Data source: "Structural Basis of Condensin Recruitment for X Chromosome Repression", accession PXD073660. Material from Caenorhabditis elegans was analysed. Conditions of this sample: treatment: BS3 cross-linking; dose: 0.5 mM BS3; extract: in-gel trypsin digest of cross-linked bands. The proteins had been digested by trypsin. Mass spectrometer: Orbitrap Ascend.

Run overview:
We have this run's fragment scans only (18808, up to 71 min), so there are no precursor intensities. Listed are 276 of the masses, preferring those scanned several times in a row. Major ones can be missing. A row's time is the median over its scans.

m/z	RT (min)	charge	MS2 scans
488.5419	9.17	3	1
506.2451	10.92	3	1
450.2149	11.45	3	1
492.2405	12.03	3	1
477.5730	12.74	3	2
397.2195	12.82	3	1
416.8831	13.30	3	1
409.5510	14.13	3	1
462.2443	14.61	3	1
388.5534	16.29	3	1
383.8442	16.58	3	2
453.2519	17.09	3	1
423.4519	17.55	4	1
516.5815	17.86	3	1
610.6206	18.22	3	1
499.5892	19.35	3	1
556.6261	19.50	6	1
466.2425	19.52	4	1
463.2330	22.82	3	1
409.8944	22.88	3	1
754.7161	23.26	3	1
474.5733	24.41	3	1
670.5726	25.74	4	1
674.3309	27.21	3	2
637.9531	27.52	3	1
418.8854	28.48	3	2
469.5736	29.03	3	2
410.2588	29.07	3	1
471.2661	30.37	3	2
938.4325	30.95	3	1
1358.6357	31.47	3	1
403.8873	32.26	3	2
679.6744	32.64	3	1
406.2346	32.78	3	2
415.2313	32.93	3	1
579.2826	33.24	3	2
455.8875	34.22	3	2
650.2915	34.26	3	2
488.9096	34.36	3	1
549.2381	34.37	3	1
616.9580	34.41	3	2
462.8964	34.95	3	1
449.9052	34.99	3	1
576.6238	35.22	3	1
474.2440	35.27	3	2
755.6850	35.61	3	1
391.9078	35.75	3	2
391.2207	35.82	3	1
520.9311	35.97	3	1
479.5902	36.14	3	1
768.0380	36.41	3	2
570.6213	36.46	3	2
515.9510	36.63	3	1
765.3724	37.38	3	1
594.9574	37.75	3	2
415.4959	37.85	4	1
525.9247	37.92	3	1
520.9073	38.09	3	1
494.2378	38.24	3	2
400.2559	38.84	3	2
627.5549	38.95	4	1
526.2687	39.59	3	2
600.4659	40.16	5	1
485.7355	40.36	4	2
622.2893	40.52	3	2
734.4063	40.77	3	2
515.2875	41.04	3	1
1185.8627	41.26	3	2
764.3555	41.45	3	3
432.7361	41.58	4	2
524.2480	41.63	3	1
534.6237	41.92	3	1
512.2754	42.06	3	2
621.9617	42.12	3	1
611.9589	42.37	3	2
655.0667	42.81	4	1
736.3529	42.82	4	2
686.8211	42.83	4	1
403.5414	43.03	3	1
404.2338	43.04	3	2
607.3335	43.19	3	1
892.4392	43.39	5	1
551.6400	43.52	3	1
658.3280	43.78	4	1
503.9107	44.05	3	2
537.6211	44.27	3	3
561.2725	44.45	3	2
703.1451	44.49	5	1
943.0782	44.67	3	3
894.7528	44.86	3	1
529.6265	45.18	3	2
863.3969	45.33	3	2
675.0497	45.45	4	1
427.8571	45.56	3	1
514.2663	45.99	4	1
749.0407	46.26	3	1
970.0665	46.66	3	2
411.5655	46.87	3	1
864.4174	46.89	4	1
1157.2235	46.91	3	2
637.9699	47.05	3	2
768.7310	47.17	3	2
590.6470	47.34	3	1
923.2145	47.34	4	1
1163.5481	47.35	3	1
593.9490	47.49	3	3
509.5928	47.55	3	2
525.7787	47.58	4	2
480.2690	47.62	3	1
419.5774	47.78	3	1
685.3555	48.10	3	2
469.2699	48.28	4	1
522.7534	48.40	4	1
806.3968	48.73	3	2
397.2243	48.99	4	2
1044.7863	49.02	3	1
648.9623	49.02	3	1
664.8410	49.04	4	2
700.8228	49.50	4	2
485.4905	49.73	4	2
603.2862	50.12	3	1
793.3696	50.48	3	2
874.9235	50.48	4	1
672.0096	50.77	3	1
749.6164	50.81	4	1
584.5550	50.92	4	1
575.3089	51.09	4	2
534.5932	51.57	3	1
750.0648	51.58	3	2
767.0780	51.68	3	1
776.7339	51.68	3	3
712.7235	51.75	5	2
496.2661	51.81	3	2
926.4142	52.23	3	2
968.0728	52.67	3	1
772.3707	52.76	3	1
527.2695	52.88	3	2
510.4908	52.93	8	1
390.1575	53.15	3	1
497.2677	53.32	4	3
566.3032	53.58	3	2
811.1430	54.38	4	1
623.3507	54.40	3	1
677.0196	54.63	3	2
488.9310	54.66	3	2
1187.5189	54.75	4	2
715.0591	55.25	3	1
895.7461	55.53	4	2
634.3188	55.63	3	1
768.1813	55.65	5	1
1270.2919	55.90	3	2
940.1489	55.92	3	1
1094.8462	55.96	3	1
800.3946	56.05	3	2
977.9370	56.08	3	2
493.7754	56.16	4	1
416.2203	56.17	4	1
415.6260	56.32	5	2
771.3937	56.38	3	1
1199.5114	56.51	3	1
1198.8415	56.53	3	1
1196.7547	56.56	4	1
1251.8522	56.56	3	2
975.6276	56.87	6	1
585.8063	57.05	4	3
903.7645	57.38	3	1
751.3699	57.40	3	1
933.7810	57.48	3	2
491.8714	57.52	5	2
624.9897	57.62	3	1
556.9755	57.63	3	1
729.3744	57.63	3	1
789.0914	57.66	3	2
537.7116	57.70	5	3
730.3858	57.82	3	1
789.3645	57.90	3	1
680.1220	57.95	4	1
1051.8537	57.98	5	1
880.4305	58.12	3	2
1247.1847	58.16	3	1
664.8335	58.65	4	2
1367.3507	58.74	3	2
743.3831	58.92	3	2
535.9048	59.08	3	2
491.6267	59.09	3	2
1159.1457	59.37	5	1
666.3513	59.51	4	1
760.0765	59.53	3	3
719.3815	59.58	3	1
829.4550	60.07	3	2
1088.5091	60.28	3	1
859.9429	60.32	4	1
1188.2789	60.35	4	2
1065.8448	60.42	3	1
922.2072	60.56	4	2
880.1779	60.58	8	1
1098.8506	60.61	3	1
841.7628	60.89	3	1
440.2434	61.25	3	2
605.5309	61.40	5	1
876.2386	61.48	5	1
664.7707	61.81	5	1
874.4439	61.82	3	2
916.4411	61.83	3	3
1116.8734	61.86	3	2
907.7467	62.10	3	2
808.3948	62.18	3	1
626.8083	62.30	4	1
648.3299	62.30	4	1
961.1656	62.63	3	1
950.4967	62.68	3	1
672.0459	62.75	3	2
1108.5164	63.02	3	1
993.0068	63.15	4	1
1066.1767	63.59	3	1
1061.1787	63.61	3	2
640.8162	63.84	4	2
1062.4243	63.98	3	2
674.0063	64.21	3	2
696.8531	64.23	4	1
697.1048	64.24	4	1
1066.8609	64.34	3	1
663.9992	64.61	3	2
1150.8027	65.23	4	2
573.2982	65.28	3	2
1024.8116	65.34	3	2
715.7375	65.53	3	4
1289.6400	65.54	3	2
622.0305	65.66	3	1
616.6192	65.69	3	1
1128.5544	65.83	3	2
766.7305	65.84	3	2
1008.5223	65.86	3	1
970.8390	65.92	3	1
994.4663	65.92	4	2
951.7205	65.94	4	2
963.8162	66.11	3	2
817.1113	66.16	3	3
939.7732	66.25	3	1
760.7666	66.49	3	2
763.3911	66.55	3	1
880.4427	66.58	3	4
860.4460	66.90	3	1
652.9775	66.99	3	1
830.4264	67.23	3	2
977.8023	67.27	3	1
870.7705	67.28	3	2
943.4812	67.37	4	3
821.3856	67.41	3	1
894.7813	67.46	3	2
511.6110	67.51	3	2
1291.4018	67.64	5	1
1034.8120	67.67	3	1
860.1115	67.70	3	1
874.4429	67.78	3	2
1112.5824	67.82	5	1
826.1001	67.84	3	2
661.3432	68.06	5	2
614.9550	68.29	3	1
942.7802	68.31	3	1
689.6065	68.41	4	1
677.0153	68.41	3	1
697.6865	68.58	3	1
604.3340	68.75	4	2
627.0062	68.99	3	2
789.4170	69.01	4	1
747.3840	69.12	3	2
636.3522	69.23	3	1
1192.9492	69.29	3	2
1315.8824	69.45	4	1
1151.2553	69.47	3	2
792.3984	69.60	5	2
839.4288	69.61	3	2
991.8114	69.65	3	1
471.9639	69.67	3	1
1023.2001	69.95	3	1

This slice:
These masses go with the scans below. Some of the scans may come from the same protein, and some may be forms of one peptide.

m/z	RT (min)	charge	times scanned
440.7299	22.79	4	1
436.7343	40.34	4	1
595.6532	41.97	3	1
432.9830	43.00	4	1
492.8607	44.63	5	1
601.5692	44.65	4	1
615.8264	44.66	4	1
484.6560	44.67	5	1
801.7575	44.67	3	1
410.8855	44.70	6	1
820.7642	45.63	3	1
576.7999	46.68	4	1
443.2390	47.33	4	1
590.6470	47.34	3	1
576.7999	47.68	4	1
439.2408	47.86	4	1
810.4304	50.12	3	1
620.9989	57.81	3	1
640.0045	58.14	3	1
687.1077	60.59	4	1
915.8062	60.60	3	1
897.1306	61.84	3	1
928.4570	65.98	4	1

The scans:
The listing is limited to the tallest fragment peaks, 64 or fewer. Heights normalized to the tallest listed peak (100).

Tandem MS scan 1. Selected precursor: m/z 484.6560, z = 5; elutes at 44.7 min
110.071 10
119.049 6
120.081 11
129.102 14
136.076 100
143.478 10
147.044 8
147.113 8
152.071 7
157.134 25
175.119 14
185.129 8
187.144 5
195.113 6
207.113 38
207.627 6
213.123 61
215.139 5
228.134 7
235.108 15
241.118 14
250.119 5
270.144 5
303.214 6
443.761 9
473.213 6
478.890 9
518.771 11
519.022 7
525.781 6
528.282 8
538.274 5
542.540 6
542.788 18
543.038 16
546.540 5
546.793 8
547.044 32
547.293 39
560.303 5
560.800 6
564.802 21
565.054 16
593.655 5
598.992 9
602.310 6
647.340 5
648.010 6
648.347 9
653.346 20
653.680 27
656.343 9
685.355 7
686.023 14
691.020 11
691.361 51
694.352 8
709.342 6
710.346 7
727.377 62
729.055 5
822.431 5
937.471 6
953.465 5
Annotated peaks: [(175.119, "y1 +R"), (303.214, "y2 +K"), (694.352, "y5 +FDE"), (937.471, "y7 +DK"), (525.781, "y8++ +I"), (602.310, "y9++ +H[Oxidation]"), (598.992, "y14+++"), (653.346, "y15+++ +Y"), (691.361, "y16+++ +N"), (729.055, "y17+++ +L"), (235.108, "b2 +YA"), (685.355, "b11++"), (207.627, "y3-H2O++"), (207.113, "a2"), (110.071, "imm(H)"), (120.081, "imm(F)"), (136.076, "imm(Y)"), (653.680, "y15+++ 13C")]
Sequences that fit: {"YALNYQRPPLH[Oxidation]IDKFDEKR": "leaning, 65%", "another sequence or form": "doubtful, 35%"}
Protein: Mitotic chromosome and X-chromosome-associated protein mix-1 (mix-1, Q09591), if the peptide is right

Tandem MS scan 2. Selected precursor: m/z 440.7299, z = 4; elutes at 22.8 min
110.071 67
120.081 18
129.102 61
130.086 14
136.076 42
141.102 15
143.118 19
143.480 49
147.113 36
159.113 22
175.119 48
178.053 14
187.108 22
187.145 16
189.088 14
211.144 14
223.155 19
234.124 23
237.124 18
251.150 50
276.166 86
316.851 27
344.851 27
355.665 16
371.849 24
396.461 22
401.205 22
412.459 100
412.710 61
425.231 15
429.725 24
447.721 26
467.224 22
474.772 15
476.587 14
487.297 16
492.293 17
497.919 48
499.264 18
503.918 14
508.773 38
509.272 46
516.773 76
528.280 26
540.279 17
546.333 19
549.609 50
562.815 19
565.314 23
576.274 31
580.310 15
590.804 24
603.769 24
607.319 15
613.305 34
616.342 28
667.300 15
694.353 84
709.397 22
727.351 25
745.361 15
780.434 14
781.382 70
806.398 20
Annotated peaks: [(175.119, "y1 +R"), (276.166, "y2 +T"), (447.721, "y7++"), (540.279, "y8++ +K[Carbamidomethyl]"), (590.804, "y9++ +T"), (503.918, "y12+++ +ESI"), (549.609, "y13+++ +H"), (412.459, "y13++++"), (251.150, "b2 +LH"), (467.224, "b4 +ES"), (580.310, "b5 +I"), (425.231, "b7-NH3++"), (223.155, "a2"), (110.071, "imm(H)"), (412.710, "y13++++ 13C")]
Sequences that fit: {"LHESITK[Carbamidomethyl]LKDM[Oxidation]DTR": "tentative, 60%", "LHESITKLK[Carbamidomethyl]DM[Oxidation]DTR": "doubtful, 10%", "another sequence or form": "doubtful, 30%"}
Protein: Mitotic chromosome and X-chromosome-associated protein mix-1 (mix-1, Q09591), if the peptide is right

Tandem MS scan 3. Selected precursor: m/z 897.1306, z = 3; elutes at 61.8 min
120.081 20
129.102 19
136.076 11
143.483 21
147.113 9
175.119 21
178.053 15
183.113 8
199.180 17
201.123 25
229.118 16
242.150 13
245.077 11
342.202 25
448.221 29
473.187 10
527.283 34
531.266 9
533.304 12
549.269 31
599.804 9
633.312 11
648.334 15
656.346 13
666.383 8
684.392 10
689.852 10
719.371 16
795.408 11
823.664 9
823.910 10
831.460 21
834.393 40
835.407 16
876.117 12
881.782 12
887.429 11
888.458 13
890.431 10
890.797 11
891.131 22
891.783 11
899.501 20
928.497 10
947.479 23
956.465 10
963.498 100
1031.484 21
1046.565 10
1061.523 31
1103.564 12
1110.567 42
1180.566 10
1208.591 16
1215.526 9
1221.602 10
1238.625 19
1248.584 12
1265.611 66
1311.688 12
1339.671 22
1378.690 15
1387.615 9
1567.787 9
Annotated peaks: [(175.119, "y1 +R"), (533.304, "y4 +TEK"), (648.334, "y5 +D"), (719.371, "y6 +A"), (834.393, "y7 +D"), (947.479, "y8 +I"), (1061.523, "y9 +N"), (531.266, "y9++"), (1208.591, "y10 +F"), (1265.611, "y11 +G"), (633.312, "y11++"), (1378.690, "y12 +L"), (689.852, "y12++"), (229.118, "b2 +EV"), (473.187, "b4 +DE"), (956.465, "b8"), (599.804, "b10++ +LQ[Deamidated]"), (1311.688, "b11 +L"), (656.346, "b11++"), (928.497, "b16++"), (1248.584, "y11-NH3"), (1180.566, "b10-H2O"), (201.123, "a2"), (891.131, "precursor-H2O+++"), (120.081, "imm(F)")]
Sequences that fit: {"EVDEINKQLQ[Deamidated]LLGFNIDADTEKR": "tentative, 60%", "EVDEIN[Deamidated]KQLQLLGFNIDADTEKR": "doubtful, 20%", "EVDEINKQ[Deamidated]LQLLGFNIDADTEKR": "doubtful, 10%"}
Protein: Mitotic chromosome and X-chromosome-associated protein mix-1 (mix-1, Q09591)

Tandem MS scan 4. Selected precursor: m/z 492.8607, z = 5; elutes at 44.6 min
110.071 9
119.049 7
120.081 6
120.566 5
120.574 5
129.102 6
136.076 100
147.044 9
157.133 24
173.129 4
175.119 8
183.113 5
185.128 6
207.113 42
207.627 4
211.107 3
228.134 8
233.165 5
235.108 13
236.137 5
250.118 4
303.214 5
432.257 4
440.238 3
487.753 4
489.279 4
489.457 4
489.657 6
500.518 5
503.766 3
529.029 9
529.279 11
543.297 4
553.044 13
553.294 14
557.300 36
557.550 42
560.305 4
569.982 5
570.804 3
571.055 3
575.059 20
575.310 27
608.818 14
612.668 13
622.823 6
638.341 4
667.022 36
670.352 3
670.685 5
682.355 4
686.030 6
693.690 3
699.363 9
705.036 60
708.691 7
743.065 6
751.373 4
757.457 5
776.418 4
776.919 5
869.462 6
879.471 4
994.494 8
Annotated peaks: [(175.119, "y1 +R"), (303.214, "y2 +K"), (432.257, "y3 +E"), (751.373, "y5 +FD[Carbamidomethyl]"), (879.471, "y6 +K"), (440.238, "y6++"), (994.494, "y7 +D"), (622.823, "y9++ +HI"), (776.418, "y12++ +PPL"), (569.982, "y13+++ +R"), (612.668, "y14+++ +Q"), (667.022, "y15+++ +Y"), (705.036, "y16+++ +N"), (235.108, "b2 +YA"), (207.627, "y3-H2O++"), (207.113, "a2"), (489.457, "precursor-NH3^5"), (157.133, "internal-AL-CO"), (185.128, "internal-AL"), (228.134, "internal-LN"), (110.071, "imm(H)"), (120.081, "imm(F)"), (136.076, "imm(Y)"), (489.657, "precursor-NH3^5 13C"), (776.919, "y12++ 13C")]
Sequences that fit: {"YALNYQRPPLHIDKFD[Carbamidomethyl]EKR": "doubtful, 30%", "YALNYQRPPLHIDKFDE[Carbamidomethyl]KR": "doubtful, 25%", "YALNYQRPPLHIDKFDEK[Carbamidomethyl]R": "doubtful, 10%", "YALNYQRPPLHIDK[Carbamidomethyl]FDEKR": "doubtful, 5%", "another sequence or form": "doubtful, 30%"}
Protein: Mitotic chromosome and X-chromosome-associated protein mix-1 (mix-1, Q09591), if the peptide is right

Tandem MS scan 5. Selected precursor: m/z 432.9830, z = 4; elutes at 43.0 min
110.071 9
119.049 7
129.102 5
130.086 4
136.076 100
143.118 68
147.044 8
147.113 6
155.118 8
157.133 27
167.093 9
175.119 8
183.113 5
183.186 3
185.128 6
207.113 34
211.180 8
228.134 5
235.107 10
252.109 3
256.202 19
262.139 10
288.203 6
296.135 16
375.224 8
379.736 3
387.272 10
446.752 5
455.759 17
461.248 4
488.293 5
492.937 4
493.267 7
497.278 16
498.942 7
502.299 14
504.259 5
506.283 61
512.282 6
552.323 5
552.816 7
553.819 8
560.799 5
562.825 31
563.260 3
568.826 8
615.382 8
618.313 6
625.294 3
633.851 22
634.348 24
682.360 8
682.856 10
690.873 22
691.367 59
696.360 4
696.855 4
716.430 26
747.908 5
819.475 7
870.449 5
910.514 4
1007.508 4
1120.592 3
Annotated peaks: [(147.113, "y1 +K"), (262.139, "y2 +D"), (375.224, "y3 +I"), (512.282, "y4 +H"), (819.475, "y7 +PPL"), (488.293, "y8++ +R"), (552.323, "y9++ +Q"), (633.851, "y10++ +Y"), (691.367, "y11++ +N[Deamidated]"), (461.248, "y11+++"), (747.908, "y12++ +L"), (498.942, "y12+++"), (235.107, "b2 +YA"), (1007.508, "b8"), (504.259, "b8++"), (129.102, "y1-H2O"), (130.086, "y1-NH3"), (682.360, "y11-H2O++"), (682.856, "y11-NH3++"), (207.113, "a2"), (563.260, "internal-N[Deamidated]YQR"), (110.071, "imm(H)"), (136.076, "imm(Y)"), (634.348, "y10++ 13C")]
Sequences that fit: {"YALN[Deamidated]YQRPPLHIDK": "tentative, 60%", "YALNYQ[Deamidated]RPPLHIDK": "doubtful, 35%"}
Protein: Mitotic chromosome and X-chromosome-associated protein mix-1 (mix-1, Q09591)

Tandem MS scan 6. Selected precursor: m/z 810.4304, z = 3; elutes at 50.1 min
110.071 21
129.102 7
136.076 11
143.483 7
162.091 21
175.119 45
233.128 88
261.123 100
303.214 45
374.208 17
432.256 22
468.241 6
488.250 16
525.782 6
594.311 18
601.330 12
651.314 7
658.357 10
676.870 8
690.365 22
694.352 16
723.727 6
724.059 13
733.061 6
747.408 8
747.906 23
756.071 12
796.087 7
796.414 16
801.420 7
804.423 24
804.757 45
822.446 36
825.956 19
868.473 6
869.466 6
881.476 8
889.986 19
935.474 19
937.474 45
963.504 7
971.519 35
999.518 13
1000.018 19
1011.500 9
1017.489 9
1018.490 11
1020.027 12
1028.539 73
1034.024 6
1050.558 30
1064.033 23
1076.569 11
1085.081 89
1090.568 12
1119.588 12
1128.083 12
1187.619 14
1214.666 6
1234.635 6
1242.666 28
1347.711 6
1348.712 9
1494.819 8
Annotated peaks: [(175.119, "y1 +R"), (303.214, "y2 +K"), (432.256, "y3 +E"), (694.352, "y5 +FD"), (822.446, "y6 +K"), (937.474, "y7 +D"), (1050.558, "y8 +I"), (525.782, "y8++"), (1187.619, "y9 +H"), (594.311, "y9++"), (1494.819, "y12 +PPL"), (747.906, "y12++"), (825.956, "y13++ +R"), (889.986, "y14++ +Q"), (971.519, "y15++ +Y"), (1028.539, "y16++ +N"), (1085.081, "y17++ +L"), (723.727, "y17+++"), (747.408, "y18+++ +A"), (261.123, "b2 +[Delta:H(2)C(2)]-YA"), (374.208, "b3 +L"), (488.250, "b4 +N"), (651.314, "b5 +Y"), (935.474, "b7 +QR"), (468.241, "b7++"), (1242.666, "b10 +PPL"), (690.365, "b11++ +H"), (804.423, "b13++ +ID"), (868.473, "b14++ +K"), (999.518, "b16++ +FD"), (1064.033, "b17++ +E"), (1128.083, "b18++ +K"), (881.476, "y14-NH3++"), (1020.027, "y16-NH3++"), (1076.569, "y17-NH3++"), (162.091, "a1"), (233.128, "a2"), (1214.666, "a10"), (804.757, "precursor-NH3+++"), (110.071, "imm(H)"), (136.076, "imm(Y)"), (724.059, "y17+++ 13C"), (1000.018, "b16++ 13C")]
Sequences that fit: {"[Delta:H(2)C(2)]-YALNYQRPPLHIDKFDEKR": "leaning, 80%", "another sequence or form": "doubtful, 20%"}
Protein: Mitotic chromosome and X-chromosome-associated protein mix-1 (mix-1, Q09591), if the peptide is right

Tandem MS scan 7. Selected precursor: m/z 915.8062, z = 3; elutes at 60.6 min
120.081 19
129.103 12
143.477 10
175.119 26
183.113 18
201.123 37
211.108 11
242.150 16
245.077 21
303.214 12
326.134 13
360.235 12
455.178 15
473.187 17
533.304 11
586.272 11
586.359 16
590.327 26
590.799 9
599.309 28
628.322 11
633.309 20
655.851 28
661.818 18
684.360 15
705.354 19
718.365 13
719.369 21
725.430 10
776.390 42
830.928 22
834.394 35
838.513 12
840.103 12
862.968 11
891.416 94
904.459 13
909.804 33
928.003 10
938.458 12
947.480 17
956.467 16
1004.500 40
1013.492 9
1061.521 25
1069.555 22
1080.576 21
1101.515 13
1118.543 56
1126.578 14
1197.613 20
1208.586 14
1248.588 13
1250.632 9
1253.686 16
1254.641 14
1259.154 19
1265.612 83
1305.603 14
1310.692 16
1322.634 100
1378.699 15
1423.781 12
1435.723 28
Annotated peaks: [(175.119, "y1 +R"), (360.235, "y2 +K[Carbamidomethyl]"), (590.327, "y4 +TE"), (705.354, "y5 +D"), (776.390, "y6 +A"), (891.416, "y7 +D"), (1004.500, "y8 +I"), (1118.543, "y9 +N"), (1265.612, "y10 +F"), (633.309, "y10++"), (1322.634, "y11 +G"), (661.818, "y11++"), (1435.723, "y12 +L"), (718.365, "y12++"), (1080.576, "y18++"), (1259.154, "y21++ +DEI"), (473.187, "b4"), (586.272, "b5 +I"), (956.467, "b8 +NKQ"), (1069.555, "b9 +L"), (1197.613, "b10 +Q"), (599.309, "b10++"), (1310.692, "b11 +L"), (655.851, "b11++"), (1423.781, "b12 +L"), (928.003, "b16++"), (1101.515, "y9-NH3"), (1248.588, "y10-NH3"), (1305.603, "y11-NH3"), (1250.632, "y21-NH3++"), (211.108, "b2-H2O"), (326.134, "b3-H2O"), (455.178, "b4-H2O"), (938.458, "b8-H2O"), (590.799, "b10-NH3++"), (201.123, "a2"), (909.804, "precursor-H2O+++"), (242.150, "internal-QL"), (245.077, "internal-DE"), (120.081, "imm(F)")]
Sequences that fit: {"EVDEINKQLQLLGFNIDADTEK[Carbamidomethyl]R": "tentative, 45%", "EVDEINKQLQLLGFNIDADTE[Carbamidomethyl]KR": "doubtful, 15%", "EVDEINKQLQLLGFNIDAD[Carbamidomethyl]TEKR": "doubtful, 15%", "another sequence or form": "doubtful, 25%"}
Protein: Mitotic chromosome and X-chromosome-associated protein mix-1 (mix-1, Q09591), if the peptide is right

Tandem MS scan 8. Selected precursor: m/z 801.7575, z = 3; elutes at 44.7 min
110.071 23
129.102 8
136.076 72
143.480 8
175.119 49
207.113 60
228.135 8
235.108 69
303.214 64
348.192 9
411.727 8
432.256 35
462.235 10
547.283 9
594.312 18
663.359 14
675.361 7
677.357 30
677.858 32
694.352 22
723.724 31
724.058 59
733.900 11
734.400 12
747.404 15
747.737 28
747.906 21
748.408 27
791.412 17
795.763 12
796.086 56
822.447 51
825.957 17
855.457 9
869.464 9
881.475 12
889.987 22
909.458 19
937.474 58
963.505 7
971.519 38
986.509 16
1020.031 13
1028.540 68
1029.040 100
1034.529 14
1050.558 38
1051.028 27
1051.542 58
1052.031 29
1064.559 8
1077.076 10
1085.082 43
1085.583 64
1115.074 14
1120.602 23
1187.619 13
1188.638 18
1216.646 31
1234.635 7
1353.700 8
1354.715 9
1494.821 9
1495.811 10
Annotated peaks: [(175.119, "y1 +R"), (303.214, "y2 +K"), (432.256, "y3 +E"), (547.283, "y4 +D"), (694.352, "y5 +F"), (822.447, "y6 +K"), (411.727, "y6++"), (937.474, "y7 +D"), (1050.558, "y8 +I"), (1187.619, "y9 +H"), (594.312, "y9++"), (747.906, "y12++ +PPL"), (825.957, "y13++ +R"), (889.987, "y14++ +Q"), (971.519, "y15++ +Y"), (1028.540, "y16++ +N"), (1085.082, "y17++ +L"), (723.724, "y17+++"), (1120.602, "y18++ +A"), (747.404, "y18+++"), (235.108, "b2 +YA"), (348.192, "b3 +L"), (462.235, "b4 +N"), (909.458, "b7 +YQR"), (1216.646, "b10 +PPL"), (1353.700, "b11 +H"), (677.357, "b11++"), (733.900, "b12++ +I"), (791.412, "b13++ +D"), (855.457, "b14++ +K"), (986.509, "b16++ +FD"), (1051.028, "b17++ +E"), (1115.074, "b18++ +K"), (881.475, "y14-NH3++"), (1020.031, "y16-NH3++"), (207.113, "a2"), (796.086, "precursor-NH3+++"), (228.135, "internal-LN"), (110.071, "imm(H)"), (136.076, "imm(Y)"), (677.858, "b11++ 13C"), (724.058, "y17+++ 13C"), (734.400, "b12++ 13C"), (747.737, "y18+++ 13C"), (748.408, "y12++ 13C"), (1029.040, "y16++ 13C"), (1085.583, "y17++ 13C"), (1354.715, "b11 13C")]
Sequences that fit: {"YALNYQRPPLHIDKFDEKR": "confident, 99%"}
Protein: Mitotic chromosome and X-chromosome-associated protein mix-1 (mix-1, Q09591)

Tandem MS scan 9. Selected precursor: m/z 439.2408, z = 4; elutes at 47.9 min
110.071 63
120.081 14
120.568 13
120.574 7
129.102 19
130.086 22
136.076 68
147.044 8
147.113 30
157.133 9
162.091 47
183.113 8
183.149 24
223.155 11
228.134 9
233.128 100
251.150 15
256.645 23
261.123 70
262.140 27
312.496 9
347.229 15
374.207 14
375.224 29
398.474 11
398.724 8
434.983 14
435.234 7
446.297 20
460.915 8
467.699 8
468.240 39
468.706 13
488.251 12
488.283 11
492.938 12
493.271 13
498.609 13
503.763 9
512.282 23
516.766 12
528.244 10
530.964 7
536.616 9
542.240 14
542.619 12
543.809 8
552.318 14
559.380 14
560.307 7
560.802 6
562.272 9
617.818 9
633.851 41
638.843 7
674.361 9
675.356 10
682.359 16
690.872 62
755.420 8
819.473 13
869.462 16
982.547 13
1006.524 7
Annotated peaks: [(147.113, "y1 +K"), (262.140, "y2 +D"), (375.224, "y3 +I"), (512.282, "y4 +H"), (256.645, "y4++"), (819.473, "y7 +PPL"), (552.318, "y9++ +QR"), (633.851, "y10++ +Y"), (690.872, "y11++ +N"), (460.915, "y11+++"), (498.609, "y12+++ +L"), (261.123, "b2 +[Delta:H(2)C(2)]-YA"), (374.207, "b3 +L"), (488.251, "b4 +N"), (468.240, "b7++ +YQR"), (516.766, "b8++ +P"), (536.616, "b13+++"), (129.102, "y1-H2O"), (130.086, "y1-NH3"), (543.809, "y9-NH3++"), (682.359, "y11-NH3++"), (162.091, "a1"), (233.128, "a2"), (434.983, "precursor-NH3++++"), (223.155, "internal-LH-CO"), (228.134, "internal-LN"), (251.150, "internal-LH"), (562.272, "internal-NYQR"), (110.071, "imm(H)"), (136.076, "imm(Y)"), (435.234, "precursor-NH3++++ 13C")]
Sequences that fit: {"[Delta:H(2)C(2)]-YALNYQRPPLHIDK": "leaning, 75%", "another sequence or form": "doubtful, 25%"}
Protein: Mitotic chromosome and X-chromosome-associated protein mix-1 (mix-1, Q09591), if the peptide is right

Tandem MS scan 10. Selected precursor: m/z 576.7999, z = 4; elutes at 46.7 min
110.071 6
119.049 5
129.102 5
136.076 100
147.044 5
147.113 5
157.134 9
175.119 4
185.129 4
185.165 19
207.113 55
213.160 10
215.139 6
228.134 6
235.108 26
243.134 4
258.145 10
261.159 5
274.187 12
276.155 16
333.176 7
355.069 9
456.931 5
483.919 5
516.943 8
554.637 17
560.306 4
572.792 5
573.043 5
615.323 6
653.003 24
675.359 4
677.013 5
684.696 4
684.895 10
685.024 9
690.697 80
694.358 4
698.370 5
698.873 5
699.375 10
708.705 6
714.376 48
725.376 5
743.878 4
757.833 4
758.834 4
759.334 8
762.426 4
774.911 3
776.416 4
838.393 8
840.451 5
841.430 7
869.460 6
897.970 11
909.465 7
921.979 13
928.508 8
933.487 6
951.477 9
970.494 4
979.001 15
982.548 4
Annotated peaks: [(147.113, "y1 +K"), (276.155, "y2 +E"), (838.393, "y6"), (951.477, "y7 +I"), (698.370, "y11++"), (776.416, "y12++ +R"), (840.451, "y13++ +Q"), (921.979, "y14++ +Y"), (979.001, "y15++ +N"), (653.003, "y15+++"), (690.697, "y16+++ +L"), (714.376, "y17+++ +A"), (235.108, "b2 +YA"), (909.465, "b7"), (677.013, "b16+++"), (129.102, "y1-H2O"), (258.145, "y2-H2O"), (970.494, "y15-NH3++"), (207.113, "a2"), (157.134, "internal-AL-CO"), (185.129, "internal-AL"), (228.134, "internal-LN"), (110.071, "imm(H)"), (136.076, "imm(Y)"), (698.873, "y11++ 13C")]
Sequences that fit: {"YALNYQRPPLHIDK[Carbamidomethyl]FDEK": "tentative, 40%", "YALNYQRPPLHID[Carbamidomethyl]KFDEK": "doubtful, 15%", "YALNYQRPPLHIDKFD[Carbamidomethyl]EK": "doubtful, 15%", "another sequence or form": "doubtful, 30%"}
Protein: Mitotic chromosome and X-chromosome-associated protein mix-1 (mix-1, Q09591), if the peptide is right

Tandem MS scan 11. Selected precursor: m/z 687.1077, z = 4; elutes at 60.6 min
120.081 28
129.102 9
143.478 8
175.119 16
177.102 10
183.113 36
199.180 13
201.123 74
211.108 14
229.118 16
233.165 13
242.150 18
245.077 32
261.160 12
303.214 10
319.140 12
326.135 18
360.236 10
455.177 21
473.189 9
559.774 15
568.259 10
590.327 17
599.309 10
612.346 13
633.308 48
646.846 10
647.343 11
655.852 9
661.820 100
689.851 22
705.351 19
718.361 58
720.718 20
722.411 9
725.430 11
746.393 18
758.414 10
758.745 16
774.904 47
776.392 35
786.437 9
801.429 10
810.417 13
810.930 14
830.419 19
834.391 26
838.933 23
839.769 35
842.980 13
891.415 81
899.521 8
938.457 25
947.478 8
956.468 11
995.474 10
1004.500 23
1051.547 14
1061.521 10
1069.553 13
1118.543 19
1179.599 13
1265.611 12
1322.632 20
Annotated peaks: [(175.119, "y1 +R"), (360.236, "y2 +K[Carbamidomethyl]"), (590.327, "y4 +TE"), (705.351, "y5 +D"), (776.392, "y6 +A"), (891.415, "y7 +D"), (1004.500, "y8 +I"), (1118.543, "y9 +N"), (559.774, "y9++"), (1265.611, "y10 +F"), (633.308, "y10++"), (1322.632, "y11 +G"), (661.820, "y11++"), (718.361, "y12++ +L"), (774.904, "y13++ +L"), (838.933, "y14++ +Q"), (720.718, "y18+++"), (758.414, "y19+++ +I"), (801.429, "y20+++ +E"), (839.769, "y21+++ +D"), (229.118, "b2 +EV"), (473.189, "b4 +DE"), (956.468, "b8"), (1069.553, "b9 +L"), (599.309, "b10++ +Q"), (655.852, "b11++ +L"), (830.419, "y14-NH3++"), (211.108, "b2-H2O"), (326.135, "b3-H2O"), (455.177, "b4-H2O"), (568.259, "b5-H2O"), (938.457, "b8-H2O"), (1051.547, "b9-H2O"), (1179.599, "b10-H2O"), (646.846, "b11-H2O++"), (647.343, "b11-NH3++"), (201.123, "a2"), (242.150, "internal-QL"), (245.077, "internal-DE"), (319.140, "internal-GFN"), (120.081, "imm(F)"), (758.745, "y19+++ 13C")]
Sequences that fit: {"EVDEINKQLQLLGFNIDADTEK[Carbamidomethyl]R": "tentative, 55%", "EVDEINKQLQLLGFNIDADTE[Carbamidomethyl]KR": "doubtful, 20%", "another sequence or form": "doubtful, 25%"}
Protein: Mitotic chromosome and X-chromosome-associated protein mix-1 (mix-1, Q09591), if the peptide is right

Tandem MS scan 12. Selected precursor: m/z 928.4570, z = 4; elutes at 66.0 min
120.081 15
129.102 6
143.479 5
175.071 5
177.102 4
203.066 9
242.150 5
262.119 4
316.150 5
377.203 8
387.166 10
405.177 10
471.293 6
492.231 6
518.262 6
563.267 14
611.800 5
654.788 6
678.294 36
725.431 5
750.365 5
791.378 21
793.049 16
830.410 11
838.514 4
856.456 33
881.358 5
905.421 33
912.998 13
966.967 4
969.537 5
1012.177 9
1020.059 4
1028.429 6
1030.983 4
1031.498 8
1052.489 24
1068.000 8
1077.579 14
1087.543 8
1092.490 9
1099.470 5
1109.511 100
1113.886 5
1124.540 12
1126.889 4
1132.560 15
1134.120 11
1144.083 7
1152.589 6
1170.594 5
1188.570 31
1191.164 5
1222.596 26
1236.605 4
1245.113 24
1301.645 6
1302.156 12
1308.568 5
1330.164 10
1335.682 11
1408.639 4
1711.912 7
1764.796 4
Annotated peaks: [(377.203, "y3 +TEK"), (492.231, "y4 +D"), (563.267, "y5 +A"), (678.294, "y6 +D"), (791.378, "y7 +I"), (905.421, "y8 +N"), (1052.489, "y9 +F"), (1109.511, "y10 +G"), (1222.596, "y11 +L"), (611.800, "y11++"), (1335.682, "y12 +L"), (1152.589, "y20++"), (1132.560, "y30+++"), (203.066, "b2 +SD"), (316.150, "b3 +I"), (1308.568, "b12"), (654.788, "b12++"), (1764.796, "b16"), (1068.000, "b19++ +NKQ"), (1124.540, "b20++ +L"), (1188.570, "b21++ +Q"), (1245.113, "b22++ +L"), (830.410, "b22+++"), (1301.645, "b23++ +L"), (1330.164, "b24++ +G"), (129.102, "y1-H2O"), (1092.490, "y10-NH3"), (1144.083, "y20-NH3++"), (1236.605, "b22-NH3++"), (175.071, "a2"), (242.150, "internal-QL"), (262.119, "internal-FN"), (120.081, "imm(F)"), (1302.156, "b23++ 13C")]
Sequences that fit: {"SDIGSADNYQKEVDEINKQLQLLGFNIDADTEK": "confident, 99%"}
Protein: Mitotic chromosome and X-chromosome-associated protein mix-1 (mix-1, Q09591)

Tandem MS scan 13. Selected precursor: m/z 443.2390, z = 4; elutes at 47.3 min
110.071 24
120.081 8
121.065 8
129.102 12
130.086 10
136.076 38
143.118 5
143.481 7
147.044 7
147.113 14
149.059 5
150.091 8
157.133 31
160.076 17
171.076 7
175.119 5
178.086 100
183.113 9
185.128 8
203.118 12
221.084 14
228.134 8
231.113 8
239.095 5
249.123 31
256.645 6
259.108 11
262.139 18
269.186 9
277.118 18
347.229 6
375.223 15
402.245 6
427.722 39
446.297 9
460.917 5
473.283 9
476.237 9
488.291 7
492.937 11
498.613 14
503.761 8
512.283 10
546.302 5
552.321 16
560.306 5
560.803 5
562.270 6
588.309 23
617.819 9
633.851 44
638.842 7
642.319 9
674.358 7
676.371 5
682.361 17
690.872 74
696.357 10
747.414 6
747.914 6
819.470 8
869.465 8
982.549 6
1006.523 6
Annotated peaks: [(147.113, "y1 +K"), (262.139, "y2 +D"), (375.223, "y3 +I"), (512.283, "y4 +H"), (256.645, "y4++"), (819.470, "y7 +PPL"), (488.291, "y8++ +R"), (552.321, "y9++ +Q"), (633.851, "y10++ +Y"), (690.872, "y11++ +N"), (460.917, "y11+++"), (747.414, "y12++ +L"), (498.613, "y12+++"), (277.118, "b2 +[Acetyl]-YA"), (476.237, "b7++"), (129.102, "y1-H2O"), (130.086, "y1-NH3"), (682.361, "y11-NH3++"), (259.108, "b2-H2O"), (178.086, "a1"), (249.123, "a2"), (157.133, "internal-AL-CO"), (185.128, "internal-AL"), (228.134, "internal-LN"), (562.270, "internal-NYQR"), (110.071, "imm(H)"), (136.076, "imm(Y)"), (747.914, "y12++ 13C")]
Sequences that fit: {"[Acetyl]-YALNYQRPPLHIDK": "tentative, 55%", "another sequence or form": "tentative, 45%"}
Protein: Mitotic chromosome and X-chromosome-associated protein mix-1 (mix-1, Q09591), if the peptide is right

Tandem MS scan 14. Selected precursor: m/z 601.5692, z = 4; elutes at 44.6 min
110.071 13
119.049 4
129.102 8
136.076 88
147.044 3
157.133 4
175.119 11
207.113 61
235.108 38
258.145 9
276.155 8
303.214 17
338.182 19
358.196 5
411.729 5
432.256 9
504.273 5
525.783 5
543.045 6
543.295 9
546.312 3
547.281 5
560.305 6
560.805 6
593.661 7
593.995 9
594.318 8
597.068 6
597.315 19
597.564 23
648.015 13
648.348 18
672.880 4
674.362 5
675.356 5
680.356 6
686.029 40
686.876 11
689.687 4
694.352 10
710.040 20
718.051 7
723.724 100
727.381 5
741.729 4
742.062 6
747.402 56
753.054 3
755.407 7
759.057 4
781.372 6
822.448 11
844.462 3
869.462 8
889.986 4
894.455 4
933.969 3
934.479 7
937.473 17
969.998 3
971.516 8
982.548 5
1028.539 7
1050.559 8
The same neutral mass as scan 8, in a different charge state and at about the same time. Shared peaks include that scan's y6++, y7, y8, y14++, y15++, y16++, y17+++ and y18+++.
Annotated peaks: [(175.119, "y1 +R"), (303.214, "y2 +K"), (432.256, "y3 +E"), (547.281, "y4 +D"), (694.352, "y5 +F"), (822.448, "y6 +K"), (411.729, "y6++"), (937.473, "y7 +D"), (1050.559, "y8 +I"), (525.783, "y8++"), (889.986, "y14++"), (593.661, "y14+++"), (971.516, "y15++ +Y"), (648.015, "y15+++"), (1028.539, "y16++ +N"), (686.029, "y16+++"), (723.724, "y17+++ +L"), (543.045, "y17++++"), (747.402, "y18+++ +A"), (560.805, "y18++++"), (235.108, "b2 +YA"), (207.113, "a2"), (597.068, "precursor-H2O++++"), (597.315, "precursor-NH3++++"), (258.145, "internal-EK"), (110.071, "imm(H)"), (136.076, "imm(Y)"), (543.295, "y17++++ 13C"), (593.995, "y14+++ 13C"), (597.564, "precursor-NH3++++ 13C"), (648.348, "y15+++ 13C")]
Sequences that fit: {"YALNYQRPPLHIDKFDEKR": "confident, 99%"}
Protein: Mitotic chromosome and X-chromosome-associated protein mix-1 (mix-1, Q09591)

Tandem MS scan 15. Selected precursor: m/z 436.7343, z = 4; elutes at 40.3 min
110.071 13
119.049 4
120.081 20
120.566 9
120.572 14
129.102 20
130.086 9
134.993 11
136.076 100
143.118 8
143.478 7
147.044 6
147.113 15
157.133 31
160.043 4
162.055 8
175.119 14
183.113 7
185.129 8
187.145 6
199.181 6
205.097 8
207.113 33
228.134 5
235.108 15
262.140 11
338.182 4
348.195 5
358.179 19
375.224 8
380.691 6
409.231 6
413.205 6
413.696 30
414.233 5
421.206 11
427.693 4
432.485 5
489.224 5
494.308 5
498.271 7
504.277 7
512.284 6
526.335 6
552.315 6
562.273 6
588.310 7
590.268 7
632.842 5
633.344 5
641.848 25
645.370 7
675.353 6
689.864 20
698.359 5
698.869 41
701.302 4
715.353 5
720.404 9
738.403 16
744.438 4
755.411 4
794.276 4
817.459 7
Relative to scan 14, this peptide measures about 659.34 Da lighter. The peaks in common include that scan's b2. Moved by the same mass, divided by the ion's charge: that scan's y15++ to 641.848 (y10++ here), y16++ to 698.869 (y11++ here).
Annotated peaks: [(147.113, "y1 +K"), (262.140, "y2 +D"), (375.224, "y3 +I"), (512.284, "y4 +H"), (641.848, "y10++"), (698.869, "y11++ +N"), (755.411, "y12++ +L"), (235.108, "b2 +YA"), (348.195, "b3 +L"), (129.102, "y1-H2O"), (130.086, "y1-NH3"), (720.404, "y6-H2O"), (817.459, "y7-H2O"), (409.231, "y7-H2O++"), (632.842, "y10-H2O++"), (689.864, "y11-H2O++"), (207.113, "a2"), (157.133, "internal-AL-CO"), (185.129, "internal-AL"), (228.134, "internal-LN"), (562.273, "internal-NYQR"), (110.071, "imm(H)"), (136.076, "imm(Y)"), (633.344, "y10-H2O++ 13C")]
Sequences that fit: {"YALNYQRPP[Oxidation]LHIDK": "tentative, 55%", "YALNYQRP[Oxidation]PLHIDK": "doubtful, 10%", "YALNYQRPPLH[Oxidation]IDK": "doubtful, 5%", "another sequence or form": "doubtful, 30%"}
Protein: Mitotic chromosome and X-chromosome-associated protein mix-1 (mix-1, Q09591), if the peptide is right

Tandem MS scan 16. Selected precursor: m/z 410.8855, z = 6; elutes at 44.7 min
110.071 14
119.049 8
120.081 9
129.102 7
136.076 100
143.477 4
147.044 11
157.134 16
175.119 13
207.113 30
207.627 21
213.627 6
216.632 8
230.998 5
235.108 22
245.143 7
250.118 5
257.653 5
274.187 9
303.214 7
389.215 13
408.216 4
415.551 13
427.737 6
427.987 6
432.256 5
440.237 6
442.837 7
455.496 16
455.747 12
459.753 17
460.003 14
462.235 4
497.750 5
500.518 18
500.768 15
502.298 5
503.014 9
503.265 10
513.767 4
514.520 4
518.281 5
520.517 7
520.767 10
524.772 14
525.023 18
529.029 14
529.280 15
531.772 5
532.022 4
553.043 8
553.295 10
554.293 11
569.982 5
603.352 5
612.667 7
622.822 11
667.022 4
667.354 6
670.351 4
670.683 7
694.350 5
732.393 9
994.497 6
Against scan 8, this peptide measures about 57.02 Da heavier. Recurring here: that scan's b2, b4, y1, y2, y3 and y5. Shifted by that mass, divided by the ion's charge: scan 8's y6++ to 440.237, y7 to 994.497, y9++ to 622.822.
Annotated peaks: [(175.119, "y1 +R"), (303.214, "y2 +K"), (432.256, "y3 +E"), (216.632, "y3++"), (694.350, "y5 +FD"), (440.237, "y6++ +K[Carbamidomethyl]"), (994.497, "y7 +D"), (497.750, "y7++"), (554.293, "y8++ +I"), (622.822, "y9++ +H"), (415.551, "y9+++"), (569.982, "y13+++"), (612.667, "y14+++ +Q"), (667.022, "y15+++ +Y"), (235.108, "b2 +YA"), (462.235, "b4 +LN"), (207.627, "y3-H2O++"), (207.113, "a2"), (110.071, "imm(H)"), (120.081, "imm(F)"), (136.076, "imm(Y)"), (667.354, "y15+++ 13C")]
Sequences that fit: {"YALNYQRPPLHIDK[Carbamidomethyl]FDEKR": "leaning, 70%", "another sequence or form": "doubtful, 30%"}
Protein: Mitotic chromosome and X-chromosome-associated protein mix-1 (mix-1, Q09591), if the peptide is right

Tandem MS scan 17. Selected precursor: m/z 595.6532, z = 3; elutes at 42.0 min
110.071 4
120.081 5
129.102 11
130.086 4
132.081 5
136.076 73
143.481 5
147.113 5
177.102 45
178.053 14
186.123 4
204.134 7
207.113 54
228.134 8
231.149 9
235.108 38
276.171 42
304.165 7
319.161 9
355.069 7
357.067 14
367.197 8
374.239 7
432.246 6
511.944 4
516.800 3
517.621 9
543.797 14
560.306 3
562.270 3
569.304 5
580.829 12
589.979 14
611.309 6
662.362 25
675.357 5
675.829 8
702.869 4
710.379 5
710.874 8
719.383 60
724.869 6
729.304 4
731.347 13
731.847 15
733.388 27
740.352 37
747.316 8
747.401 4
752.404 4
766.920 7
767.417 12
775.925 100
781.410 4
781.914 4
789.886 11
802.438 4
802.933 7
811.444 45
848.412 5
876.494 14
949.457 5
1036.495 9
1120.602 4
Relative to scan 14, the neutral mass is about 618.31 Da lighter. The peaks in common include scan 14's b2. Shifted by that mass, divided by the ion's charge: scan 14's y7 to 319.161 (y2 here), y8 to 432.246 (y3 here), y14++ to 580.829 (y9++ here), y15++ to 662.362 (y10++ here), y16++ to 719.383 (y11++ here).
Annotated peaks: [(147.113, "y1 +K"), (319.161, "y2 +D[Carbamidomethyl]"), (432.246, "y3 +I"), (569.304, "y4 +H"), (876.494, "y7 +PPL"), (516.800, "y8++ +R"), (580.829, "y9++ +Q"), (662.362, "y10++ +Y"), (719.383, "y11++ +N"), (775.925, "y12++ +L"), (517.621, "y12+++"), (811.444, "y13++ +A"), (235.108, "b2 +YA"), (129.102, "y1-H2O"), (130.086, "y1-NH3"), (710.379, "y11-H2O++"), (710.874, "y11-NH3++"), (766.920, "y12-H2O++"), (767.417, "y12-NH3++"), (802.438, "y13-H2O++"), (802.933, "y13-NH3++"), (207.113, "a2"), (589.979, "precursor-NH3+++"), (228.134, "internal-LN"), (562.270, "internal-NYQR"), (110.071, "imm(H)"), (136.076, "imm(Y)")]
Sequences that fit: {"YALNYQRPPLHID[Carbamidomethyl]K": "leaning, 70%", "another sequence or form": "doubtful, 30%"}
Protein: Mitotic chromosome and X-chromosome-associated protein mix-1 (mix-1, Q09591), if the peptide is right

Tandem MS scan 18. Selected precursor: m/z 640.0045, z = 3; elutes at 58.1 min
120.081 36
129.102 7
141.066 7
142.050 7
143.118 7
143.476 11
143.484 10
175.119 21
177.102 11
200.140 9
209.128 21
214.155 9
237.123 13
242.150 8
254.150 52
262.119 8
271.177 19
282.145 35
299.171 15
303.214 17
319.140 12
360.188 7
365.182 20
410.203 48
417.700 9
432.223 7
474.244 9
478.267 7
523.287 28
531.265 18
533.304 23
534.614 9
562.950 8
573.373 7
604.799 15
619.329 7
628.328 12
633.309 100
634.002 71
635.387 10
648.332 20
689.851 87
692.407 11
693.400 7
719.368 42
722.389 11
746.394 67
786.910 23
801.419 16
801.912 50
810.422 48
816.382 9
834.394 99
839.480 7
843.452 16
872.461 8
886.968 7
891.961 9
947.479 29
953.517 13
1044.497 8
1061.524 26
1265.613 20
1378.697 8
Annotated peaks: none
Sequences that fit: unassigned

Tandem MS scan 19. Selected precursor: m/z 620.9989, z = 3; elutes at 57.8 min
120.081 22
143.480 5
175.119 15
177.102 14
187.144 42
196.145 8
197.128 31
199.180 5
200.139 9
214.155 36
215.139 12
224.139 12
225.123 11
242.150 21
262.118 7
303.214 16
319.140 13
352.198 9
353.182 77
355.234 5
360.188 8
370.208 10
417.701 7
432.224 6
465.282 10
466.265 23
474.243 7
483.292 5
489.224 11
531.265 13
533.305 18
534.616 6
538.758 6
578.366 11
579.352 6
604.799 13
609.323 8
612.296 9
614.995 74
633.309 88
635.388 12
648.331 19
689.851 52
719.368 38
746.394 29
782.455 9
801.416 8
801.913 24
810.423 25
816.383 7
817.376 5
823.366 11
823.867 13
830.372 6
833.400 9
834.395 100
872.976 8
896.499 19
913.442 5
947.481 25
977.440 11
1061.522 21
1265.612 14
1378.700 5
Annotated peaks: [(175.119, "y1 +R"), (303.214, "y2 +K"), (533.305, "y4 +TE"), (648.331, "y5 +D"), (719.368, "y6 +A"), (360.188, "y6++"), (834.395, "y7 +D"), (417.701, "y7++"), (947.481, "y8 +I"), (474.243, "y8++"), (1061.522, "y9 +N"), (531.265, "y9++"), (604.799, "y10++ +F"), (1265.612, "y11 +G"), (633.309, "y11++"), (1378.700, "y12 +L"), (689.851, "y12++"), (746.394, "y13++ +L"), (810.423, "y14++ +Q"), (242.150, "b2 +QL"), (370.208, "b3 +Q"), (483.292, "b4 +L"), (816.383, "y7-H2O"), (817.376, "y7-NH3"), (801.416, "y14-H2O++"), (801.913, "y14-NH3++"), (224.139, "b2-H2O"), (225.123, "b2-NH3"), (352.198, "b3-H2O"), (353.182, "b3-NH3"), (465.282, "b4-H2O"), (466.265, "b4-NH3"), (578.366, "b5-H2O"), (579.352, "b5-NH3"), (635.388, "b6-H2O"), (782.455, "b7-H2O"), (896.499, "b8-H2O"), (214.155, "a2"), (614.995, "precursor-H2O+++"), (262.118, "internal-FN"), (319.140, "internal-GFN"), (355.234, "internal-LQL"), (432.224, "internal-LGFN"), (120.081, "imm(F)")]
Sequences that fit: {"QLQLLGFNIDADTEKR": "confident, 99%"}
Protein: Mitotic chromosome and X-chromosome-associated protein mix-1 (mix-1, Q09591)

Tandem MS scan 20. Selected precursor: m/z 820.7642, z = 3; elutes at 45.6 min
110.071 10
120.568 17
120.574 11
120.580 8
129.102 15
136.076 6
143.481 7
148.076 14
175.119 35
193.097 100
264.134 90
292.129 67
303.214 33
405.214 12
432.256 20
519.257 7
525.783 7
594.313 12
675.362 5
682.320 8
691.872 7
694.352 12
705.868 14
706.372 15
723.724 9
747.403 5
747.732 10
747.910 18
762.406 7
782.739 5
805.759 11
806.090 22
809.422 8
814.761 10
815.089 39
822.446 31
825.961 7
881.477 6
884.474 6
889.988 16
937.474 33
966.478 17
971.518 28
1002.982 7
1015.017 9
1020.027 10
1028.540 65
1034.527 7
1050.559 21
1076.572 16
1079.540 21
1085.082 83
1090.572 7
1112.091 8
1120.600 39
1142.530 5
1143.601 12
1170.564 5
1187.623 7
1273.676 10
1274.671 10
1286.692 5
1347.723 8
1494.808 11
Compared with scan 8, the neutral mass is about 57.02 Da heavier. Shared peaks include that scan's y13++, y14++, y15++, y16++, y17++, y17+++, y18++ and y18+++. Moved by the same mass: that scan's b2 to 292.129, b3 to 405.214, b4 to 519.257, b7 to 966.478, b10 to 1273.676.
Annotated peaks: [(175.119, "y1 +R"), (303.214, "y2 +K"), (432.256, "y3 +E"), (694.352, "y5 +FD"), (822.446, "y6 +K"), (937.474, "y7 +D"), (1050.559, "y8 +I"), (525.783, "y8++"), (1187.623, "y9 +H"), (594.313, "y9++"), (1494.808, "y12 +PPL"), (747.910, "y12++"), (825.961, "y13++ +R"), (889.988, "y14++ +Q"), (971.518, "y15++ +Y"), (1028.540, "y16++ +N"), (1085.082, "y17++ +L"), (723.724, "y17+++"), (1120.600, "y18++ +A"), (747.403, "y18+++"), (292.129, "b2 +[Carbamidomethyl]-YA"), (405.214, "b3 +L"), (519.257, "b4 +N"), (682.320, "b5 +Y"), (966.478, "b7 +QR"), (1273.676, "b10 +PPL"), (705.868, "b11++ +H"), (762.406, "b12++ +I"), (1015.017, "b16++"), (1079.540, "b17++ +E"), (881.477, "y14-NH3++"), (1020.027, "y16-NH3++"), (1076.572, "y17-NH3++"), (1112.091, "y18-NH3++"), (193.097, "a1"), (264.134, "a2"), (814.761, "precursor-H2O+++"), (815.089, "precursor-NH3+++"), (110.071, "imm(H)"), (136.076, "imm(Y)"), (706.372, "b11++ 13C"), (747.732, "y18+++ 13C"), (1274.671, "b10 13C")]
Sequences that fit: {"[Carbamidomethyl]-YALNYQRPPLHIDKFDEKR": "fairly confident, 85%", "another sequence or form": "doubtful, 15%"}
Protein: Mitotic chromosome and X-chromosome-associated protein mix-1 (mix-1, Q09591)

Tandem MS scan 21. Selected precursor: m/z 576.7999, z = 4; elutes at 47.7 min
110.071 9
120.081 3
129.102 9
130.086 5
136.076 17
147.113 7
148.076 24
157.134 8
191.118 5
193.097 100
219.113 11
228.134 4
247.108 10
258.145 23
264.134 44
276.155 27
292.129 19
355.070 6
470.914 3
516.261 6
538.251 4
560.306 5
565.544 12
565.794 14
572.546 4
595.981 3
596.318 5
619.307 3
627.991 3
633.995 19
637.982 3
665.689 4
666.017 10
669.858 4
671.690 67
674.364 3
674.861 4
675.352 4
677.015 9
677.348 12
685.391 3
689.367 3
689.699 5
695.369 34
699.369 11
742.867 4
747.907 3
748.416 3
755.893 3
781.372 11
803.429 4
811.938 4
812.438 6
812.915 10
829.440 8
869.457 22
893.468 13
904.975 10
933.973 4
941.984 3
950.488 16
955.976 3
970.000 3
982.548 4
Against scan 20, the neutral mass is about 156.10 Da lighter. Shared peaks include scan 20's b2. Moved by the same mass, divided by the ion's charge: scan 20's y2 to 147.113 (y1 here), y3 to 276.155 (y2 here), y5 to 538.251 (y4 here), y7 to 781.372 (y6 here), y9++ to 516.261 (y8++ here).
Annotated peaks: [(147.113, "y1 +K"), (276.155, "y2 +E"), (538.251, "y4 +FD"), (781.372, "y6 +DK"), (516.261, "y8++ +HI"), (669.858, "y11++ +PPL"), (747.907, "y12++ +R"), (811.938, "y13++ +Q"), (893.468, "y14++ +Y"), (595.981, "y14+++"), (950.488, "y15++ +N"), (633.995, "y15+++"), (671.690, "y16+++ +L"), (695.369, "y17+++ +A"), (292.129, "b2 +[Carbamidomethyl]-YA"), (470.914, "b11+++"), (677.015, "b16+++"), (129.102, "y1-H2O"), (130.086, "y1-NH3"), (258.145, "y2-H2O"), (803.429, "y13-NH3++"), (941.984, "y15-NH3++"), (193.097, "a1"), (264.134, "a2"), (572.546, "precursor-NH3++++"), (228.134, "internal-LN"), (110.071, "imm(H)"), (120.081, "imm(F)"), (136.076, "imm(Y)"), (596.318, "y14+++ 13C"), (677.348, "b16+++ 13C"), (812.438, "y13++ 13C")]
Sequences that fit: {"[Carbamidomethyl]-YALNYQRPPLHIDKFDEK": "leaning, 80%", "another sequence or form": "doubtful, 20%"}
Protein: Mitotic chromosome and X-chromosome-associated protein mix-1 (mix-1, Q09591), if the peptide is right

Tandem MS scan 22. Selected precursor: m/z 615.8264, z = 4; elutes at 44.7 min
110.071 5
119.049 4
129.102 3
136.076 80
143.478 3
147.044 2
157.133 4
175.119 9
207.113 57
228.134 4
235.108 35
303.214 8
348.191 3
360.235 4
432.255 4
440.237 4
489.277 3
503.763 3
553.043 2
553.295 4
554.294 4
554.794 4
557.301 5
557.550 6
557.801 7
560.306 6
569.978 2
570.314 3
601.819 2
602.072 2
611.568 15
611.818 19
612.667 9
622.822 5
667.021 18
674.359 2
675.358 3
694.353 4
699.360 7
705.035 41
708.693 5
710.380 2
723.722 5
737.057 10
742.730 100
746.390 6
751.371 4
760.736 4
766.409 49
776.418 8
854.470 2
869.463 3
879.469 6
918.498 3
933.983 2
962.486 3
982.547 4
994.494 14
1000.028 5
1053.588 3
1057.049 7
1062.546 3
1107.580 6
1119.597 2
Annotated peaks: [(175.119, "y1 +R"), (303.214, "y2 +K"), (432.255, "y3 +E"), (694.353, "y5 +FD"), (879.469, "y6 +K[Carbamidomethyl]"), (440.237, "y6++"), (994.494, "y7 +D"), (1107.580, "y8 +I"), (554.294, "y8++"), (622.822, "y9++ +H"), (776.418, "y12++ +PPL"), (854.470, "y13++ +R"), (569.978, "y13+++"), (918.498, "y14++ +Q"), (612.667, "y14+++"), (1000.028, "y15++ +Y"), (667.021, "y15+++"), (1057.049, "y16++ +N"), (705.035, "y16+++"), (742.730, "y17+++ +L"), (557.301, "y17++++"), (766.409, "y18+++ +A"), (235.108, "b2 +YA"), (348.191, "b3 +L"), (503.763, "b8++"), (207.113, "a2"), (611.568, "precursor-NH3++++"), (228.134, "internal-LN"), (110.071, "imm(H)"), (136.076, "imm(Y)"), (554.794, "y8++ 13C"), (557.550, "y17++++ 13C"), (557.801, "y17++++ 13C2"), (570.314, "y13+++ 13C"), (611.818, "precursor-NH3++++ 13C")]
Sequences that fit: {"YALNYQRPPLHIDK[Carbamidomethyl]FDEKR": "doubtful, 30%", "YALNYQRPPLHIDKFDEK[Carbamidomethyl]R": "doubtful, 20%", "YALNYQRPPLHIDKFD[Carbamidomethyl]EKR": "doubtful, 15%", "YALNYQRPPLHIDKFDE[Carbamidomethyl]KR": "doubtful, 10%", "another sequence or form": "doubtful, 25%"}
Protein: Mitotic chromosome and X-chromosome-associated protein mix-1 (mix-1, Q09591), if the peptide is right

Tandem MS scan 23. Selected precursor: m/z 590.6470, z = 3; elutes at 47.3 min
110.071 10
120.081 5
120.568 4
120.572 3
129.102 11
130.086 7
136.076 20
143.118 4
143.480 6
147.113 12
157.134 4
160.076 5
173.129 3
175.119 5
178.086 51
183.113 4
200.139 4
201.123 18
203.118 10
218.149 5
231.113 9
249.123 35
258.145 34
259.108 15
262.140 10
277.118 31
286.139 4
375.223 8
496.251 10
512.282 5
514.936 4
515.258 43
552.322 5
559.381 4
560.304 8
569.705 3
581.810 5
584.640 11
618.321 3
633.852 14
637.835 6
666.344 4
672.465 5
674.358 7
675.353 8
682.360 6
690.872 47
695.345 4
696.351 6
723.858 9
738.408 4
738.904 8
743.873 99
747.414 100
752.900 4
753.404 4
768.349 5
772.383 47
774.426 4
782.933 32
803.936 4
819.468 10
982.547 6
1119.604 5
Annotated peaks: [(147.113, "y1 +K"), (262.140, "y2 +D"), (375.223, "y3 +I"), (512.282, "y4 +H"), (819.468, "y7 +PPL"), (552.322, "y9++ +QR"), (633.852, "y10++ +Y"), (690.872, "y11++ +N"), (747.414, "y12++ +L"), (782.933, "y13++ +A"), (277.118, "b2 +[Acetyl]-YA"), (129.102, "y1-H2O"), (130.086, "y1-NH3"), (682.360, "y11-NH3++"), (738.408, "y12-H2O++"), (738.904, "y12-NH3++"), (774.426, "y13-NH3++"), (259.108, "b2-H2O"), (178.086, "a1"), (249.123, "a2"), (584.640, "precursor-H2O+++"), (110.071, "imm(H)"), (136.076, "imm(Y)")]
Sequences that fit: {"[Acetyl]-YALNYQRPPLHIDK": "leaning, 80%", "another sequence or form": "doubtful, 20%"}
Protein: Mitotic chromosome and X-chromosome-associated protein mix-1 (mix-1, Q09591), if the peptide is right

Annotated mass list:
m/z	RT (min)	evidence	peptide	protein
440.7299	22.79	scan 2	LHESITK[Carbamidomethyl]LKDM[Oxidation]DTR (uncertain)	mix-1, if the peptide is right
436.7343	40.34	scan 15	YALNYQRPP[Oxidation]LHIDK (uncertain)	mix-1, if the peptide is right
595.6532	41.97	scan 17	YALNYQRPPLHID[Carbamidomethyl]K (uncertain)	mix-1, if the peptide is right
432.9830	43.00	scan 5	YALN[Deamidated]YQRPPLHIDK (site uncertain)	mix-1
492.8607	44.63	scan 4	YALNYQRPPLHIDKFD[Carbamidomethyl]EKR (only a guess)	mix-1, if the peptide is right
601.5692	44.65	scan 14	YALNYQRPPLHIDKFDEKR	mix-1
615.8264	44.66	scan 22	YALNYQRPPLHIDK[Carbamidomethyl]FDEKR (only a guess)	mix-1, if the peptide is right
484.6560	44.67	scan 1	YALNYQRPPLH[Oxidation]IDKFDEKR (uncertain)	mix-1, if the peptide is right
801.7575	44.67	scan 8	YALNYQRPPLHIDKFDEKR	mix-1
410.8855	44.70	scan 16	YALNYQRPPLHIDK[Carbamidomethyl]FDEKR (uncertain)	mix-1, if the peptide is right
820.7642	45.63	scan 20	[Carbamidomethyl]-YALNYQRPPLHIDKFDEKR	mix-1
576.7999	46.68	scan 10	YALNYQRPPLHIDK[Carbamidomethyl]FDEK (only a guess)	mix-1, if the peptide is right
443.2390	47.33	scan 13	[Acetyl]-YALNYQRPPLHIDK (uncertain)	mix-1, if the peptide is right
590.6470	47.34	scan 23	[Acetyl]-YALNYQRPPLHIDK (uncertain)	mix-1, if the peptide is right
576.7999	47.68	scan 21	[Carbamidomethyl]-YALNYQRPPLHIDKFDEK (uncertain)	mix-1, if the peptide is right
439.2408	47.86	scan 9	[Delta:H(2)C(2)]-YALNYQRPPLHIDK (uncertain)	mix-1, if the peptide is right
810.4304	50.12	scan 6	[Delta:H(2)C(2)]-YALNYQRPPLHIDKFDEKR (uncertain)	mix-1, if the peptide is right
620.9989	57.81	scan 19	QLQLLGFNIDADTEKR	mix-1
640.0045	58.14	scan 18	unassigned	-
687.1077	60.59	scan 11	EVDEINKQLQLLGFNIDADTEK[Carbamidomethyl]R (uncertain)	mix-1, if the peptide is right
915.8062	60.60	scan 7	EVDEINKQLQLLGFNIDADTEK[Carbamidomethyl]R (only a guess)	mix-1, if the peptide is right
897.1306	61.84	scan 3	EVDEINKQLQ[Deamidated]LLGFNIDADTEKR (site uncertain)	mix-1
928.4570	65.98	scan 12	SDIGSADNYQKEVDEINKQLQLLGFNIDADTEK	mix-1

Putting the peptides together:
- Scans 3, 5, 8, 12, 14, 19 and 20: 5 peptides of Mitotic chromosome and X-chromosome-associated protein mix-1 (mix-1, Q09591). These scans cover residues 445-478 and 507-525 of its 1244 residues. Scans 1, 2, 4, 6, 7, 9, 10, 11, 13, 15, 16, 17, 21, 22 and 23 may belong here too.